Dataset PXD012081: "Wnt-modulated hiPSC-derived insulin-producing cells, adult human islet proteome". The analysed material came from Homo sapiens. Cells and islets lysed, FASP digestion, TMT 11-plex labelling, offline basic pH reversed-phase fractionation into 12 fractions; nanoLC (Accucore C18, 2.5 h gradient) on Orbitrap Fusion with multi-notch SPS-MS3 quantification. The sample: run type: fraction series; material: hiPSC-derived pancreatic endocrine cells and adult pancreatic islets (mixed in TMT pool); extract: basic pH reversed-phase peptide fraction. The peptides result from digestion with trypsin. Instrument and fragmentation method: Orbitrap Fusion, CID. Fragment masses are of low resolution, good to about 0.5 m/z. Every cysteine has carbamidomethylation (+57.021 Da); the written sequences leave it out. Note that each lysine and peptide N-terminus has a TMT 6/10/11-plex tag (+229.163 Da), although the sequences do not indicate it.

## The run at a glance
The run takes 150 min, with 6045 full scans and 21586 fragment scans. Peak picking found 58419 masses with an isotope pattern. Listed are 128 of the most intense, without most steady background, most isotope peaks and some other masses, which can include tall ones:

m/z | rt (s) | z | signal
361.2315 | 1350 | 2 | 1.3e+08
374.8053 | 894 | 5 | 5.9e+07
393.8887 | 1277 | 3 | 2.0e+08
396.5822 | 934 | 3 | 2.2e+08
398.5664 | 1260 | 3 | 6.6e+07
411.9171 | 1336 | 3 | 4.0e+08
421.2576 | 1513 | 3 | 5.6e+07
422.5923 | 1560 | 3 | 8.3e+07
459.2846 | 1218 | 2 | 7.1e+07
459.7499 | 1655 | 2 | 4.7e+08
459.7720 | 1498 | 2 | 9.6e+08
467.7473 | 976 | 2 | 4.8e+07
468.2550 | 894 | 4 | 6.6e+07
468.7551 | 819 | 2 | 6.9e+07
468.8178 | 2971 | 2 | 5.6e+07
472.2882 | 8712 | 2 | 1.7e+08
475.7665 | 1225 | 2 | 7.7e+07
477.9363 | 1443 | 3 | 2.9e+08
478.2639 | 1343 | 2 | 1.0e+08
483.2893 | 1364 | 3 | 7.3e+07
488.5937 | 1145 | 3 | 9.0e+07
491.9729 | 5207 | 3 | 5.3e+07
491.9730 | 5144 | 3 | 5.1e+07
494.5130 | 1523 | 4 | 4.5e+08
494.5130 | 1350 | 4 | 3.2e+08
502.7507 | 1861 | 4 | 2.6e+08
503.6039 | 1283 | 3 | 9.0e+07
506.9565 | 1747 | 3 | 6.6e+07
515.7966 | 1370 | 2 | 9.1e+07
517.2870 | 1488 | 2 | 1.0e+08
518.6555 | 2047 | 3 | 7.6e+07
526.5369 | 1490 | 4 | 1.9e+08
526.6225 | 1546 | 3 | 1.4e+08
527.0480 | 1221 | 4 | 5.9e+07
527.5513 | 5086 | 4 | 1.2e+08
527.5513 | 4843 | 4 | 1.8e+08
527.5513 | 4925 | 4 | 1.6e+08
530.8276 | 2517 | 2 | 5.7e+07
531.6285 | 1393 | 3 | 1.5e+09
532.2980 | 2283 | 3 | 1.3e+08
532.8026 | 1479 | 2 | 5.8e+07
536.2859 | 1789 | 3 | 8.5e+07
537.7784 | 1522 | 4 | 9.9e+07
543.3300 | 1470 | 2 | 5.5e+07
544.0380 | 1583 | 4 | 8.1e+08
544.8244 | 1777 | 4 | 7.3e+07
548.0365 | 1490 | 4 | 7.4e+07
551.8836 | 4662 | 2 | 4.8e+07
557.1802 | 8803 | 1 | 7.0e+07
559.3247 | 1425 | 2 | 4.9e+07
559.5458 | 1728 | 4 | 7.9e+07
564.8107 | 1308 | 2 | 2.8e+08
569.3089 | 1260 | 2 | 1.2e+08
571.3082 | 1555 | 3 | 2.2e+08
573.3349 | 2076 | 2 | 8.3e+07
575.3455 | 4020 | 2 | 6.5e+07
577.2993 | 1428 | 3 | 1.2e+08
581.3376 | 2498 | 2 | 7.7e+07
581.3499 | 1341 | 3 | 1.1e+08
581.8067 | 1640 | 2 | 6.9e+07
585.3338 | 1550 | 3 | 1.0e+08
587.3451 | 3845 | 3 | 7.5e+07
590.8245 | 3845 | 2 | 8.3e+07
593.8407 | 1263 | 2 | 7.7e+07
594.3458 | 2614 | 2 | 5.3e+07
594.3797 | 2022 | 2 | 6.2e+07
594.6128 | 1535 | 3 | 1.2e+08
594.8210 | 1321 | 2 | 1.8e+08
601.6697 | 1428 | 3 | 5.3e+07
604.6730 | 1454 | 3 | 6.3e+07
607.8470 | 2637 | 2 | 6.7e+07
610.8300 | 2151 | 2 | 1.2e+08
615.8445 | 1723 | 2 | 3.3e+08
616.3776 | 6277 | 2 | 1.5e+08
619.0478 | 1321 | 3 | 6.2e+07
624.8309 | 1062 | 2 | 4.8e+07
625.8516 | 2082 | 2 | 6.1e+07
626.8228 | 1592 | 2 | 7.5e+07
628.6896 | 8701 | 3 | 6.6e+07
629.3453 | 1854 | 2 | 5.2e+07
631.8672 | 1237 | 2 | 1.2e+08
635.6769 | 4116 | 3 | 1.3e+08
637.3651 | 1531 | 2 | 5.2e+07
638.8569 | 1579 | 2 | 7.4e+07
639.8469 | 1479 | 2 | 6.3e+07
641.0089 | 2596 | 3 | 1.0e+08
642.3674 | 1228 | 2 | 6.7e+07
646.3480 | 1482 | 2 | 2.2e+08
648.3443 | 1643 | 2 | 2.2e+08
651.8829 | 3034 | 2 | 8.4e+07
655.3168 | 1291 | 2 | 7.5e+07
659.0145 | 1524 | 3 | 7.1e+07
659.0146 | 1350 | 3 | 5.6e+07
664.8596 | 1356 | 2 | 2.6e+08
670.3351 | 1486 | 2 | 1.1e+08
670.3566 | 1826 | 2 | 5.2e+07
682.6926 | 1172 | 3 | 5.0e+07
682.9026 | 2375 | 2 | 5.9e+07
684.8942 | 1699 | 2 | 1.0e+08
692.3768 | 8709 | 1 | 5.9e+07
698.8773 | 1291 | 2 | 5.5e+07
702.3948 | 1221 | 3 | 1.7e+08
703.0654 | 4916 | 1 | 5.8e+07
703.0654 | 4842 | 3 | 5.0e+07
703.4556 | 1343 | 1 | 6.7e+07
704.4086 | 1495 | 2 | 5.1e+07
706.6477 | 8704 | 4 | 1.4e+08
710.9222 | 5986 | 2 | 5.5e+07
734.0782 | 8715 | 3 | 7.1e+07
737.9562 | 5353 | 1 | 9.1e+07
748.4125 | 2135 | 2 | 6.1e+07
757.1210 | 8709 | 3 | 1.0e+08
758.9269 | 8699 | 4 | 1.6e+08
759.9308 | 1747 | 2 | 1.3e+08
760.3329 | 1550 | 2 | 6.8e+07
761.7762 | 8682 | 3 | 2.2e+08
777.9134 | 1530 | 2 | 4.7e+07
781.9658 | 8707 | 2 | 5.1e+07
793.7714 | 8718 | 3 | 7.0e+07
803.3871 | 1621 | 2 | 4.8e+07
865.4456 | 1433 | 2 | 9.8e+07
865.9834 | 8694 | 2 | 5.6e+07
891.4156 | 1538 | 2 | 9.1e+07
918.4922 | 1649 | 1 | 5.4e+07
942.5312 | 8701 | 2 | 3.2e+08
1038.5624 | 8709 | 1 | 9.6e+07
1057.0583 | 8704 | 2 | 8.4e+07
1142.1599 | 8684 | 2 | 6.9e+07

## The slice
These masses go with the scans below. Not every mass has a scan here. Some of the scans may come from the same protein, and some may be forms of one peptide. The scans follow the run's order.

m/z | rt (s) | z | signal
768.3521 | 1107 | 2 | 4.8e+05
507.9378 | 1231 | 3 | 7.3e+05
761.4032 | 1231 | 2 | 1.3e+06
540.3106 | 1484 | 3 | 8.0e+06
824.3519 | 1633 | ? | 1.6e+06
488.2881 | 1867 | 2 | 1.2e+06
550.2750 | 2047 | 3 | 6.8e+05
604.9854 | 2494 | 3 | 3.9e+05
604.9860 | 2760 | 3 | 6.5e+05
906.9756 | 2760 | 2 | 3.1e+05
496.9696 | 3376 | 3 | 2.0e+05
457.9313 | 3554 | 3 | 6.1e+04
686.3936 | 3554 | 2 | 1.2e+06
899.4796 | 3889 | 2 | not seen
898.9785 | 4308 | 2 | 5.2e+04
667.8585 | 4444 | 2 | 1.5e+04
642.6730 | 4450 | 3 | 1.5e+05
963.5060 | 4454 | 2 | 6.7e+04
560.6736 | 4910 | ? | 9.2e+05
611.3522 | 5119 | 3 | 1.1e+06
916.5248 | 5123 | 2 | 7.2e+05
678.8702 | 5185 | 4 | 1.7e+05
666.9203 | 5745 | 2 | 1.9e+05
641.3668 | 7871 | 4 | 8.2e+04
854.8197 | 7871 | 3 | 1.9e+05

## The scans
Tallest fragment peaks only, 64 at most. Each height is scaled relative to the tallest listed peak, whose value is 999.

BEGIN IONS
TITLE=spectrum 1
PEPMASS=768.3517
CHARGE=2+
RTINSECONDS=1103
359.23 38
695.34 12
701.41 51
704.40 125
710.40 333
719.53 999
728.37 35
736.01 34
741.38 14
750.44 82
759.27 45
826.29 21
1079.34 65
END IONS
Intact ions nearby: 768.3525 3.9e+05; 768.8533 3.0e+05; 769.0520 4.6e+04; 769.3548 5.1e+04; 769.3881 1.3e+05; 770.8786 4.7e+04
Ions assigned: 359.23 is y3 +PSR, 710.40 is y6 +PSS(+79.97), 826.29 is b6, 1079.34 is b9-H3PO4, 719.53 is precursor-H3PO4(2+), 759.27 is precursor-H2O(2+)
Likeliest peptide: SFTSSSPSS(+79.97)PSR (confidence 25%); else another sequence or form (confidence 75%)
Source protein: Sorbin and SH3 domain-containing protein 2 (SORBS2, O94875), if the peptide is right

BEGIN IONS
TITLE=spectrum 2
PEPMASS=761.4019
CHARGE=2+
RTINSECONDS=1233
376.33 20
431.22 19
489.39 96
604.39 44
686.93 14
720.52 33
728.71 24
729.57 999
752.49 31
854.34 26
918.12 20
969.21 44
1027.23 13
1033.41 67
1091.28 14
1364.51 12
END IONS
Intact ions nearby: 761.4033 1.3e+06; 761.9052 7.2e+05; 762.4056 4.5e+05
Ions assigned: 376.33 is y1 +K, 489.39 is y2 +I, 604.39 is y3 +D, 431.22 is b3 +GGS, 1033.41 is b8, 752.49 is precursor-H2O(2+)
Likeliest peptide: GGSPQM(+15.99)DDIK (confidence 90%)
Source protein: Translation initiation factor eIF2B subunit epsilon (EIF2B5, Q13144)

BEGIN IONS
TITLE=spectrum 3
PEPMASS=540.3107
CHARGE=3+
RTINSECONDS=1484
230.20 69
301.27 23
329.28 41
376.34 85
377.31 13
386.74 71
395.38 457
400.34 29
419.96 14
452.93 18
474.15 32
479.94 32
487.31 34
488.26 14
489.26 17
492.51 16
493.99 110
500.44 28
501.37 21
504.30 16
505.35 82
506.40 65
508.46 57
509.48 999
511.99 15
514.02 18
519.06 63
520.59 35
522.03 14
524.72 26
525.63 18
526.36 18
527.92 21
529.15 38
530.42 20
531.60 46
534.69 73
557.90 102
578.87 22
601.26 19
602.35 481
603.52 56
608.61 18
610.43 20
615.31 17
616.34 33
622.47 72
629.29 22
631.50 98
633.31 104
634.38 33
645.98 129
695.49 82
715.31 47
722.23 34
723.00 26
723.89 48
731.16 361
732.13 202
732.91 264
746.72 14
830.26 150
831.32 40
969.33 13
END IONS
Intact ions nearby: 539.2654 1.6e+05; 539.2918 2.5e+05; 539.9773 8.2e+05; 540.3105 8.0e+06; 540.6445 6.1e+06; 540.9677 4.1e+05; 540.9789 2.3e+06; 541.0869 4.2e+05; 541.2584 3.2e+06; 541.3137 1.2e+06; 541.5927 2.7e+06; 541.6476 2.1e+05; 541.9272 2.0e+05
Ions assigned: 376.34 is y1 +K, 505.35 is y2 +E, 633.31 is y3 +Q, 395.38 is y4(2+) +R, 509.48 is y6(2+) +LD, 610.43 is y8(2+) +SD, 645.98 is y9(2+) +A, 329.28 is b1 +V, 400.34 is b2 +A, 602.35 is b4 +SD, 715.31 is b5 +L, 830.26 is b6 +D, 493.99 is b7(2+) +R, 622.47 is b9(2+) +QE, 616.34 is y3-NH3, 301.27 is a1, 557.90 is b8(2+) or y7-H2O(2+), 377.31 is y1 13C, 603.52 is b4 13C, 634.38 is y3 13C, 831.32 is b6 13C
Likeliest peptide: VASDLDRQEK (confidence 99%)
Source protein: Periplakin (PPL, O60437)

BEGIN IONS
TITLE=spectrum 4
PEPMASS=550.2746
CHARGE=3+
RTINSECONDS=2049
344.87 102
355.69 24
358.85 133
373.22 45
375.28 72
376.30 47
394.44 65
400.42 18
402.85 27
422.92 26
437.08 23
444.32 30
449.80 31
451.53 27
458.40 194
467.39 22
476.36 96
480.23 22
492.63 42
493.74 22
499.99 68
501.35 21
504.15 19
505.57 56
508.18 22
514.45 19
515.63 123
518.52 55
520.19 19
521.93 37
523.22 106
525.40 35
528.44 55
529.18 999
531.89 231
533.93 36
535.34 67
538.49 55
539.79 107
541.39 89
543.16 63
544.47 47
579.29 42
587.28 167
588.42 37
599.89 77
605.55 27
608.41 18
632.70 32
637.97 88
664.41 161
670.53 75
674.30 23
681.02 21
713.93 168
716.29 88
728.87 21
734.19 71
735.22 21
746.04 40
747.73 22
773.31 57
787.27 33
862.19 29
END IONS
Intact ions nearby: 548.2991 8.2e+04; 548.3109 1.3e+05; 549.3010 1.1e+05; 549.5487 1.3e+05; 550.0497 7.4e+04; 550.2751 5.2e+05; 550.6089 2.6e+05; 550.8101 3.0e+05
Ions assigned: 375.28 is y3 +SLR, 587.28 is y5 +PD, 579.29 is b2 +WY, 716.29 is b3 +H, 787.27 is b4 +A, 531.89 is b6(2+) +QM(+15.99), 637.97 is b8(2+) +PD, 358.85 is b3(2+) or y6-H2O(2+), 458.40 is b5(2+) or y8-H2O(2+), 523.22 is b6-NH3(2+) or b6-H2O(2+), 588.42 is y5 13C
Likeliest peptide: WYHAQM(+15.99)PDSLR (confidence 99%)
Source protein: Protein ELYS (AHCTF1, Q8WYP5)

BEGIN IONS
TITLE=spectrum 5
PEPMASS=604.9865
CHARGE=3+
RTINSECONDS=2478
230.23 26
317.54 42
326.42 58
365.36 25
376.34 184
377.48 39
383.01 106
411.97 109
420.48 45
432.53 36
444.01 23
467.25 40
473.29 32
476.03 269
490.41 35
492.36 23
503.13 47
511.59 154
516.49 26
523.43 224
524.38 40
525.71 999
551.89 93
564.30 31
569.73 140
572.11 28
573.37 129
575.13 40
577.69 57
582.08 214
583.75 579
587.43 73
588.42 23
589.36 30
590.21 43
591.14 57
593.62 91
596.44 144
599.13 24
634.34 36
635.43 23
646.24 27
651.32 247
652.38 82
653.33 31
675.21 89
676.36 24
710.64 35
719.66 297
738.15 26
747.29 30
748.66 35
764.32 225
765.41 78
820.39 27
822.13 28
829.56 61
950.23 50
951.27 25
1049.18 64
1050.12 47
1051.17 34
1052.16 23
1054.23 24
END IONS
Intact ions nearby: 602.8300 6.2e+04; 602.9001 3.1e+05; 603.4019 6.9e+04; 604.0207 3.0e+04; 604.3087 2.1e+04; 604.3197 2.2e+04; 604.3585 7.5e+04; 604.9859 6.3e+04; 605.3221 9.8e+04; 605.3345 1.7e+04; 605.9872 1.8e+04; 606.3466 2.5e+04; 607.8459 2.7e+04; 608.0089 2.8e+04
Ions assigned: 376.34 is y1 +K, 523.43 is y2 +M(+15.99), 651.32 is y3 +Q, 764.32 is y4 +L, 383.01 is y4(2+), 569.73 is y7(2+) +M(+15.99)QV, 675.21 is b4, 411.97 is b5(2+) +M(+15.99), 950.23 is b6 +Q, 476.03 is b6(2+), 525.71 is b7(2+) +V, 582.08 is b8(2+) +L, 719.66 is b10(2+) +QM(+15.99), 377.48 is y1 13C, 524.38 is y2 13C, 652.38 is y3 13C, 676.36 is b4 13C, 765.41 is y4 13C, 951.27 is b6 13C
Likeliest peptide: EMGQM(+15.99)QVLQM(+15.99)K (confidence 95%)
Source protein: DNA repair protein RAD50 (RAD50, Q92878)

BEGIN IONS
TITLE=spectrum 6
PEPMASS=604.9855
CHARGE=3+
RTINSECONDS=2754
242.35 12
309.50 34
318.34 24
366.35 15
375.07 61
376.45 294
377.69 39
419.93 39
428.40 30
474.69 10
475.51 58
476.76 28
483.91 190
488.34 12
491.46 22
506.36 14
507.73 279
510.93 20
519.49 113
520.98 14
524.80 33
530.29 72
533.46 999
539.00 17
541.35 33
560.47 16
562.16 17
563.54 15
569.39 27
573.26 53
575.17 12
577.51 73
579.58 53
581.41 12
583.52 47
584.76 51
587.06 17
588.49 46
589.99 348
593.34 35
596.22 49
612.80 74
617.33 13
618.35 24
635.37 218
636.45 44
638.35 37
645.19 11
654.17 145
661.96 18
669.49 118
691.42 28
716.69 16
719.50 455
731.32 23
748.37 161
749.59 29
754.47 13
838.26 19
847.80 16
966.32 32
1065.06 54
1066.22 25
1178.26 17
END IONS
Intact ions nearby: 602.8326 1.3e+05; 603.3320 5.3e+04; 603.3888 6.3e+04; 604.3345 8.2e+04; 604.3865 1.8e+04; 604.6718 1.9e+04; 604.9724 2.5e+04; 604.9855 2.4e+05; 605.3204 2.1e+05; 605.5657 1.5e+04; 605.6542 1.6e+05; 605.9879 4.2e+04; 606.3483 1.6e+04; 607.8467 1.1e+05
Ions assigned: 376.45 is y1 +K, 635.37 is y3 +QM, 318.34 is y3(2+), 748.37 is y4 +L, 691.42 is b4, 419.93 is b5(2+) +M(+15.99), 966.32 is b6 +Q, 483.91 is b6(2+), 533.46 is b7(2+) +V, 589.99 is b8(2+) +L, 719.50 is b10(2+) +QM, 618.35 is y3-NH3, 654.17 is b9(2+) or y9(2+), 636.45 is y3 13C
Likeliest peptide: EM(+15.99)GQM(+15.99)QVLQMK (confidence 99%)
Source protein: DNA repair protein RAD50 (RAD50, Q92878)

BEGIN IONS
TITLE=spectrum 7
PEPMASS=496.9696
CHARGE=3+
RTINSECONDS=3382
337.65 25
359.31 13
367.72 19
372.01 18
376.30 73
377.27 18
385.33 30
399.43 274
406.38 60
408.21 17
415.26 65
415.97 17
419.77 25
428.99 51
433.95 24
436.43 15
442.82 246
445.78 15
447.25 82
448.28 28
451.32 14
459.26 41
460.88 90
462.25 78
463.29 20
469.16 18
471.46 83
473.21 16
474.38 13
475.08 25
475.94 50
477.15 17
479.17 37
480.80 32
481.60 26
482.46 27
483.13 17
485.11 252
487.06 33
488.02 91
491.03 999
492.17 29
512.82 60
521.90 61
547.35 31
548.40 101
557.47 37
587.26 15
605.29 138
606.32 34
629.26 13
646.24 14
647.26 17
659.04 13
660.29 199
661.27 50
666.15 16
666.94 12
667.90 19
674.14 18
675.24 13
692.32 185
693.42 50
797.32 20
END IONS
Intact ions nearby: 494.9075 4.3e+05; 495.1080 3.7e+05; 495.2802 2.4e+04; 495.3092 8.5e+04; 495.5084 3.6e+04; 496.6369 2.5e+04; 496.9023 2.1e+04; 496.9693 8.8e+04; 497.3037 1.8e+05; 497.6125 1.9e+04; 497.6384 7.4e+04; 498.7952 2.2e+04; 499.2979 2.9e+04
Ions assigned: 376.30 is y1 +K, 447.25 is y2 +A, 605.29 is y4 +GT, 692.32 is y5 +S, 415.26 is y6(2+) +H, 547.35 is b3 +LGF, 660.29 is b4 +L, 399.43 is b5(2+) +H, 442.82 is b6(2+) +S, 471.46 is b7(2+) +G, 521.90 is b8(2+) +T, 548.40 is y3 or b9-H2O(2+), 491.03 is precursor-H2O(3+), 377.27 is y1 13C, 448.28 is y2 13C, 606.32 is y4 13C, 661.27 is b4 13C, 693.42 is y5 13C
Likeliest peptide: LGFLHSGTAK (confidence 99%)
Source protein: Cellular tumor antigen p53 (TP53, P04637)

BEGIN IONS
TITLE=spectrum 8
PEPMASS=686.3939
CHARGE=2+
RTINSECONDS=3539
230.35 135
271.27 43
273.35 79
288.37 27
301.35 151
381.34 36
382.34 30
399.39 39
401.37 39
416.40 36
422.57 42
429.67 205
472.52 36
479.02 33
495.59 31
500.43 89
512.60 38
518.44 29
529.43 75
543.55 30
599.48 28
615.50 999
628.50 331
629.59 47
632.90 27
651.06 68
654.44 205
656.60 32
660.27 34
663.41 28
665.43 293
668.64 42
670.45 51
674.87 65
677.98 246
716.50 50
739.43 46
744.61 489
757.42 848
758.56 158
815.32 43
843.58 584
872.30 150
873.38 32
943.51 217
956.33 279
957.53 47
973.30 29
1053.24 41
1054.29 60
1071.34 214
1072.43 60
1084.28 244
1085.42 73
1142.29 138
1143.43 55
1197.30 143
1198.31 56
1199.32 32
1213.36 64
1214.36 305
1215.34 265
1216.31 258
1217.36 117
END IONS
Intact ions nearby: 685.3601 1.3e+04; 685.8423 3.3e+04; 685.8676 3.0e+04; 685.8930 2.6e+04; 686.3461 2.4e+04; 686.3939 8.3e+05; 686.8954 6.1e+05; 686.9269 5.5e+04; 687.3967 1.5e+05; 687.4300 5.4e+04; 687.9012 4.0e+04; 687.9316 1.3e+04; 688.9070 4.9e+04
Ions assigned: 288.37 is y2 +LR, 416.40 is y3 +Q, 529.43 is y4 +L, 628.50 is y5 +V, 757.42 is y6 +E, 872.30 is y7 +D, 943.51 is y8 +A, 1071.34 is y9 +Q, 301.35 is b1 +A, 500.43 is b3 +QA, 615.50 is b4 +D, 744.61 is b5 +E, 843.58 is b6 +V, 956.33 is b7 +L, 271.27 is y2-NH3, 399.39 is y3-NH3, 739.43 is y6-H2O, 273.35 is a1, 401.37 is a2, 716.50 is a5, 629.59 is y5 13C, 758.56 is y6 13C, 873.38 is y7 13C, 957.53 is b7 13C, 1072.43 is y9 13C
Likeliest peptide: AQADEVLQLR (confidence 99%)
Source protein: Periplakin (PPL, O60437)

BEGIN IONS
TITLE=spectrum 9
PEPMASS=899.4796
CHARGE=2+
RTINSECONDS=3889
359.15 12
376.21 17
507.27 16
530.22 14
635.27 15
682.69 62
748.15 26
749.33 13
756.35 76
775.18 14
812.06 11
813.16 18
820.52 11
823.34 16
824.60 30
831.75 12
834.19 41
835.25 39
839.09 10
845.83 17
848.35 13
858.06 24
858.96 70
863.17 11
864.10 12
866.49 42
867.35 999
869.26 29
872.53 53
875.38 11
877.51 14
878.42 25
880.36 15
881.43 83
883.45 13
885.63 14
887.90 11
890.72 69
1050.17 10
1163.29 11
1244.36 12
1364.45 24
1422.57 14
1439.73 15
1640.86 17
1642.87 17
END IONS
Ions assigned: 376.21 is y1 +K, 507.27 is y2 +M, 823.34 is b5
Likeliest peptide: EMGQ(+0.98)M(+15.99)QVLQMK (confidence 30%); else EMGQM(+15.99)QVLQMK at M+1 (confidence 20%); else EM(+15.99)GQMQVLQMK at M+1 (confidence 5%); else another sequence or form (confidence 45%)
Source protein: DNA repair protein RAD50 (RAD50, Q92878), if the peptide is right

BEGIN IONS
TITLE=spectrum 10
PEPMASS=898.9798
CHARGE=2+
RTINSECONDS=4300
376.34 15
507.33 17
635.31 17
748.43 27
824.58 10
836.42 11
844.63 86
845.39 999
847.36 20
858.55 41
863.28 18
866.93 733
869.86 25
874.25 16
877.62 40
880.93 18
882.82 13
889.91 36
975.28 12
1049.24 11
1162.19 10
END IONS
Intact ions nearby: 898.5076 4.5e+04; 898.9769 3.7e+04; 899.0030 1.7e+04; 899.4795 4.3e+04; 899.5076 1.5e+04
Ions assigned: 635.31 is y3 +QMK, 748.43 is y4 +L, 847.36 is y5 +V, 889.91 is precursor-H2O(2+)
Likeliest peptide: EMGQM(+15.99)QVLQMK (confidence 55%); else EM(+15.99)GQMQVLQMK (confidence 35%)
The peaks do not settle the modification site.
Source protein: DNA repair protein RAD50 (RAD50, Q92878)

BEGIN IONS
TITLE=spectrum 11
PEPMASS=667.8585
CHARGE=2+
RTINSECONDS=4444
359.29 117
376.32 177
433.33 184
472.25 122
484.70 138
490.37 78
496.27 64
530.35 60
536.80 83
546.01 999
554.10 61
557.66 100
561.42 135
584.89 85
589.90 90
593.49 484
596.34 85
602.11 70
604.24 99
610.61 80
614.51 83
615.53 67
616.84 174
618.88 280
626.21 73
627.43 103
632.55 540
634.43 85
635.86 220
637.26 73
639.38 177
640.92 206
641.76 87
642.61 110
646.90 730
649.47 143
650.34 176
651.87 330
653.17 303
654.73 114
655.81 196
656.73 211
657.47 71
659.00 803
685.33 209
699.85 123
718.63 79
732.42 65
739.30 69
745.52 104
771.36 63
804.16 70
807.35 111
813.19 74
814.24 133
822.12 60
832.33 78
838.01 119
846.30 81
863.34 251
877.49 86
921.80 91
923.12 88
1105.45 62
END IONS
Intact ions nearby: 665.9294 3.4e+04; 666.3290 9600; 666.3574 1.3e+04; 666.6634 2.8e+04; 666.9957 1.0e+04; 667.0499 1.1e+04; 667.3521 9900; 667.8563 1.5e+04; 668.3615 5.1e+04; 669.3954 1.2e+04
Ions assigned: 376.32 is y3 +NSR, 832.33 is y7, 359.29 is b1 +E, 632.55 is b4 +GSE, 745.52 is b5 +L, 846.30 is b6 +T, 472.25 is y4-NH3, 604.24 is a4, 659.00 is precursor-H2O(2+)
Likeliest peptide: EGSELTLNSR (confidence 55%); else another sequence or form (confidence 45%)
Source protein: Axin-2 (AXIN2, Q9Y2T1), if the peptide is right

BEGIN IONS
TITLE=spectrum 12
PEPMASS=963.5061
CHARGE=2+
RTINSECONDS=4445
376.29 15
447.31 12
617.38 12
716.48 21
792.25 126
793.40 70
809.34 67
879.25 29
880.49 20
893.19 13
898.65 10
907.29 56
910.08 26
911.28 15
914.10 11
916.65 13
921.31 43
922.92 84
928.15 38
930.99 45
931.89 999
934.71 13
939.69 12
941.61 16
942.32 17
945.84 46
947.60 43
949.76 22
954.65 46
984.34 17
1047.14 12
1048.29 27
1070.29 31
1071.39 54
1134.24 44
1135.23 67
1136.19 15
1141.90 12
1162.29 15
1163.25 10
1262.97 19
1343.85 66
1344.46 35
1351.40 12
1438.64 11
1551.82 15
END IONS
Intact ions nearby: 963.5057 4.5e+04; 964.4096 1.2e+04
Ions assigned: 792.25 is b6, 879.25 is b7 +S, 954.65 is precursor-H2O(2+), 793.40 is b6 13C
Likeliest peptide: TSASTDSPWM(+15.99)GLAK (confidence 90%)
Source protein: Zinc finger FYVE domain-containing protein 1 (ZFYVE1, Q9HBF4)

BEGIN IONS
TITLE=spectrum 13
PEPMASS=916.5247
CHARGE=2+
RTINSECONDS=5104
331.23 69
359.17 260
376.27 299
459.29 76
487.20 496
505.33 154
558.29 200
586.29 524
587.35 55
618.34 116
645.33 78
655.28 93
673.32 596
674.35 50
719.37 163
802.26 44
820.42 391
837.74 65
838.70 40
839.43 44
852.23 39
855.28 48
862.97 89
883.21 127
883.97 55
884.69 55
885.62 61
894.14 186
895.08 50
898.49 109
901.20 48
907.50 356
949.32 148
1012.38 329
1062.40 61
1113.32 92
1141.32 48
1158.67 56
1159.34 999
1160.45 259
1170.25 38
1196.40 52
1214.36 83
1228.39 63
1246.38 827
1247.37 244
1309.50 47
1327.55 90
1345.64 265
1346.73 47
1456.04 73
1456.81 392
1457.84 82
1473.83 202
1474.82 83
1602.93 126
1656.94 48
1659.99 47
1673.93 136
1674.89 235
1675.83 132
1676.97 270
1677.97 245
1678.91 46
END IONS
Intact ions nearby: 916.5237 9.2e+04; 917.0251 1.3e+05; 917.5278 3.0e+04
Ions assigned: 376.27 is y1 +K, 505.33 is y2 +E, 618.34 is y3 +L, 719.37 is y4 +T, 820.42 is y5 +T, 949.32 is y6 +E, 1062.40 is y7 +L, 1159.34 is y8 +P, 1246.38 is y9 +S, 1345.64 is y10 +V, 1473.83 is y11 +Q, 359.17 is b1 +E, 487.20 is b2 +Q, 586.29 is b3 +V, 673.32 is b4 +S, 883.21 is b6 +PL, 1012.38 is b7 +E, 1113.32 is b8 +T, 1214.36 is b9 +T, 1327.55 is b10 +L, 1456.81 is b11 +E, 655.28 is b4-H2O, 1196.40 is b9-H2O, 1309.50 is b10-H2O, 331.23 is a1, 459.29 is a2, 558.29 is a3, 645.33 is a4, 907.50 is precursor-H2O(2+), 587.35 is b3 13C, 674.35 is b4 13C, 1160.45 is y8 13C, 1247.37 is y9 13C, 1346.73 is y10 13C, 1457.84 is b11 13C, 1474.82 is y11 13C
Likeliest peptide: EQVSPLETTLEK (confidence 99%)
Source protein: DNA repair protein RAD50 (RAD50, Q92878)

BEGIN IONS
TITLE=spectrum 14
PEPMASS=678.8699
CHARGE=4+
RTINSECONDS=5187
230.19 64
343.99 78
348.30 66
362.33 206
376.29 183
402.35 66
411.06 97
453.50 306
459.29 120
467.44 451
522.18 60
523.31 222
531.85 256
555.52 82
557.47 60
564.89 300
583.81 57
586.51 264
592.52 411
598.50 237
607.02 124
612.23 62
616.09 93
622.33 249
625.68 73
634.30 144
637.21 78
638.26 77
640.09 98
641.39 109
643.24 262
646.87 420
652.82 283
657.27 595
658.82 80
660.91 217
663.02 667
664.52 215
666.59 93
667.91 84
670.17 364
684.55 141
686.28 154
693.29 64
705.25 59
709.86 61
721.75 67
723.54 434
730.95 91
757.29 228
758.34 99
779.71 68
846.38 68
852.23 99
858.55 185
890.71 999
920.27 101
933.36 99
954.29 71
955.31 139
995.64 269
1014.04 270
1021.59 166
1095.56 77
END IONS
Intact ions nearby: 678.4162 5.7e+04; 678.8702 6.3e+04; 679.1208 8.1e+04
Ions assigned: 376.29 is y1 +K, 523.31 is y2 +M(+15.99), 686.28 is y3 +Y, 343.99 is y3(2+), 757.29 is y4 +A, 920.27 is y5 +Y, 1021.59 is y6 +T, 890.71 is y13(2+), 995.64 is y15(2+) +PL, 709.86 is y16(3+) +H, 586.51 is b3 +QLD, 723.54 is b4 +H, 362.33 is b4(2+), 411.06 is b5(2+) +P, 933.36 is b6 +L, 467.44 is b6(2+), 616.09 is b9(2+) +PTV, 684.55 is b10(2+) +H, 531.85 is b12(3+) +PQ, 846.38 is b13(2+) +V, 564.89 is b13(3+), 598.50 is b14(3+) +T, 652.82 is b15(3+) +Y, 1014.04 is b16(2+) +A, 1095.56 is b17(2+) +Y, 730.95 is b17(3+), 607.02 is b9-H2O(2+), 664.52 is y9-H2O(2+) or y15(3+), 758.34 is y4 13C
Likeliest peptide: QLDHPLPTVHPQVTYAYM(+15.99)K (confidence 99%)
Source protein: Serine/threonine-protein kinase mTOR (MTOR, P42345)

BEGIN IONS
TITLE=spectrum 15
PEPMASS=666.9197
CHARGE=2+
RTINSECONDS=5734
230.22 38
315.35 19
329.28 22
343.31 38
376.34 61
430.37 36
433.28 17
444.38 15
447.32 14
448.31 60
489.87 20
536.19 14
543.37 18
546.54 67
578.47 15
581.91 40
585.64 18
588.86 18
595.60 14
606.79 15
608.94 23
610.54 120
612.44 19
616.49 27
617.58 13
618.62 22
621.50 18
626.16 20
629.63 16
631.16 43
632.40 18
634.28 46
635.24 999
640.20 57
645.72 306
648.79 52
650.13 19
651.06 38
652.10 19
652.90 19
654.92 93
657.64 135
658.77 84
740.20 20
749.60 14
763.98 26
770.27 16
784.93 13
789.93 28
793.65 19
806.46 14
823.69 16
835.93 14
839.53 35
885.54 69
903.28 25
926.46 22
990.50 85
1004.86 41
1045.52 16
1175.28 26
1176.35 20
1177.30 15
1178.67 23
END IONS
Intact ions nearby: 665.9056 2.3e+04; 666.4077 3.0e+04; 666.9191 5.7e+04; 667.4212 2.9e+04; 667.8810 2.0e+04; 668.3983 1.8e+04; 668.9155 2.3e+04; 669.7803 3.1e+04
Ions assigned: 376.34 is y1 +K, 546.54 is y3 +LG, 990.50 is y7, 343.31 is b1 +L, 430.37 is b2 +S, 885.54 is y6-H2O, 657.64 is precursor-H2O(2+)
Likeliest peptide: LSPIM(+15.99)LGK (confidence 99%)
Source protein: Desumoylating isopeptidase 1 (DESI1, Q6ICB0)

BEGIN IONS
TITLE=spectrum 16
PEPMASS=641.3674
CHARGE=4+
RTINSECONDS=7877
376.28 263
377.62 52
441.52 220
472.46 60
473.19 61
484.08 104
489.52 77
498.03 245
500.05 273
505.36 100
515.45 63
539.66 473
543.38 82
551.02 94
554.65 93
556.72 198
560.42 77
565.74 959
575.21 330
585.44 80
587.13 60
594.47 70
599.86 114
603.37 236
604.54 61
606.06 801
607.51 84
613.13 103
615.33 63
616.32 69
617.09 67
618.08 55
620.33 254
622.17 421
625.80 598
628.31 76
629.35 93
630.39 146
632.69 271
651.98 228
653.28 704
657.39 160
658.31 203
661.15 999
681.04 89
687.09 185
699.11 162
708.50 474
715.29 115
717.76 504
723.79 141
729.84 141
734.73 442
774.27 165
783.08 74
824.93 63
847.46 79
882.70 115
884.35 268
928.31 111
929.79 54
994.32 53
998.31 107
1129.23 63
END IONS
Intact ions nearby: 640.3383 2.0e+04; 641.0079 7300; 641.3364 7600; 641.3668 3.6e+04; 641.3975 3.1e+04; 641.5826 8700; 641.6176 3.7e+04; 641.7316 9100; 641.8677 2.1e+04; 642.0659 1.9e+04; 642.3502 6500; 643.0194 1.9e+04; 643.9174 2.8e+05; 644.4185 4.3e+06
Ions assigned: 376.28 is y1 +K, 505.36 is y2 +E, 606.06 is y3 +T, 661.15 is y8(2+), 717.76 is y9(2+) +L, 783.08 is y10(2+) +M, 560.42 is y11(3+) +N, 603.37 is y12(3+) +E, 543.38 is b3 +TLV, 658.31 is b4 +D, 884.35 is b6 +PE, 998.31 is b7 +N, 565.74 is b8(2+) +M, 622.17 is b9(2+) +L, 657.39 is b10(2+) +A, 651.98 is y8-H2O(2+)
Likeliest peptide: TLVDPENMLATANKTEK (confidence 99%)
Source protein: Serine/threonine-protein phosphatase 4 regulatory subunit 3A (PPP4R3A, Q6IN85)

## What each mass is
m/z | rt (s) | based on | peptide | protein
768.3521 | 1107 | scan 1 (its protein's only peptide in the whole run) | SFTSSSPSS(+79.97)PSR (only a guess) | SORBS2, if the peptide is right (rests on one peptide)
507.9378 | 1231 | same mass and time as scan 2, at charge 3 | GGSPQM(+15.99)DDIK | EIF2B5
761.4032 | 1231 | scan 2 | GGSPQM(+15.99)DDIK | EIF2B5
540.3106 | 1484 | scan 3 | VASDLDRQEK | PPL
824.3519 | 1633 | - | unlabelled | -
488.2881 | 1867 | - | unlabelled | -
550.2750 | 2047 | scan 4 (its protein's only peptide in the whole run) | WYHAQM(+15.99)PDSLR | AHCTF1 (rests on one peptide)
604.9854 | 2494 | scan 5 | EMGQM(+15.99)QVLQM(+15.99)K | RAD50
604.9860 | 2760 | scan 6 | EM(+15.99)GQM(+15.99)QVLQMK | RAD50
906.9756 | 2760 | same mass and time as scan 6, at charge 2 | EM(+15.99)GQM(+15.99)QVLQMK | RAD50
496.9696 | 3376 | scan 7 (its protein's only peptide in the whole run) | LGFLHSGTAK | TP53 (rests on one peptide)
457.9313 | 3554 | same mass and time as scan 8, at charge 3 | AQADEVLQLR | PPL
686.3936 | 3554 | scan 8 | AQADEVLQLR | PPL
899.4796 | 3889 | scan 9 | EMGQ(+0.98)M(+15.99)QVLQMK (only a guess) | RAD50, if the peptide is right
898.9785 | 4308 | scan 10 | EMGQM(+15.99)QVLQMK (site uncertain) | RAD50
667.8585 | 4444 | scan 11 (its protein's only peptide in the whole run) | EGSELTLNSR (uncertain) | AXIN2, if the peptide is right (rests on one peptide)
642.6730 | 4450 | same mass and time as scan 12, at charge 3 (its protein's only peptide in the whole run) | TSASTDSPWM(+15.99)GLAK | ZFYVE1 (rests on one peptide)
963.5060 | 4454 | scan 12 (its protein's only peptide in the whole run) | TSASTDSPWM(+15.99)GLAK | ZFYVE1 (rests on one peptide)
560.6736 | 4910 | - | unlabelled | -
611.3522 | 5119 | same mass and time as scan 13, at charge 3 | EQVSPLETTLEK | RAD50
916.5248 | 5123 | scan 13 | EQVSPLETTLEK | RAD50
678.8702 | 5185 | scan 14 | QLDHPLPTVHPQVTYAYM(+15.99)K | MTOR
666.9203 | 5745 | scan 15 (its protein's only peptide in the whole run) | LSPIM(+15.99)LGK | DESI1 (rests on one peptide)
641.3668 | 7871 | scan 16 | TLVDPENMLATANKTEK | PPP4R3A
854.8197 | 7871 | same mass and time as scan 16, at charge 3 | TLVDPENMLATANKTEK | PPP4R3A

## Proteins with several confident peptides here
- Scans 3 and 8: 2 peptides of Periplakin (PPL, O60437). These scans cover residues 514-523 and 1005-1014 of its 1756 residues.
- Scans 5, 6, 10 and 13: 2 peptides of DNA repair protein RAD50 (RAD50, Q92878). These scans cover residues 910-921 and 1044-1054 of its 1312 residues. Scan 9 may belong here too.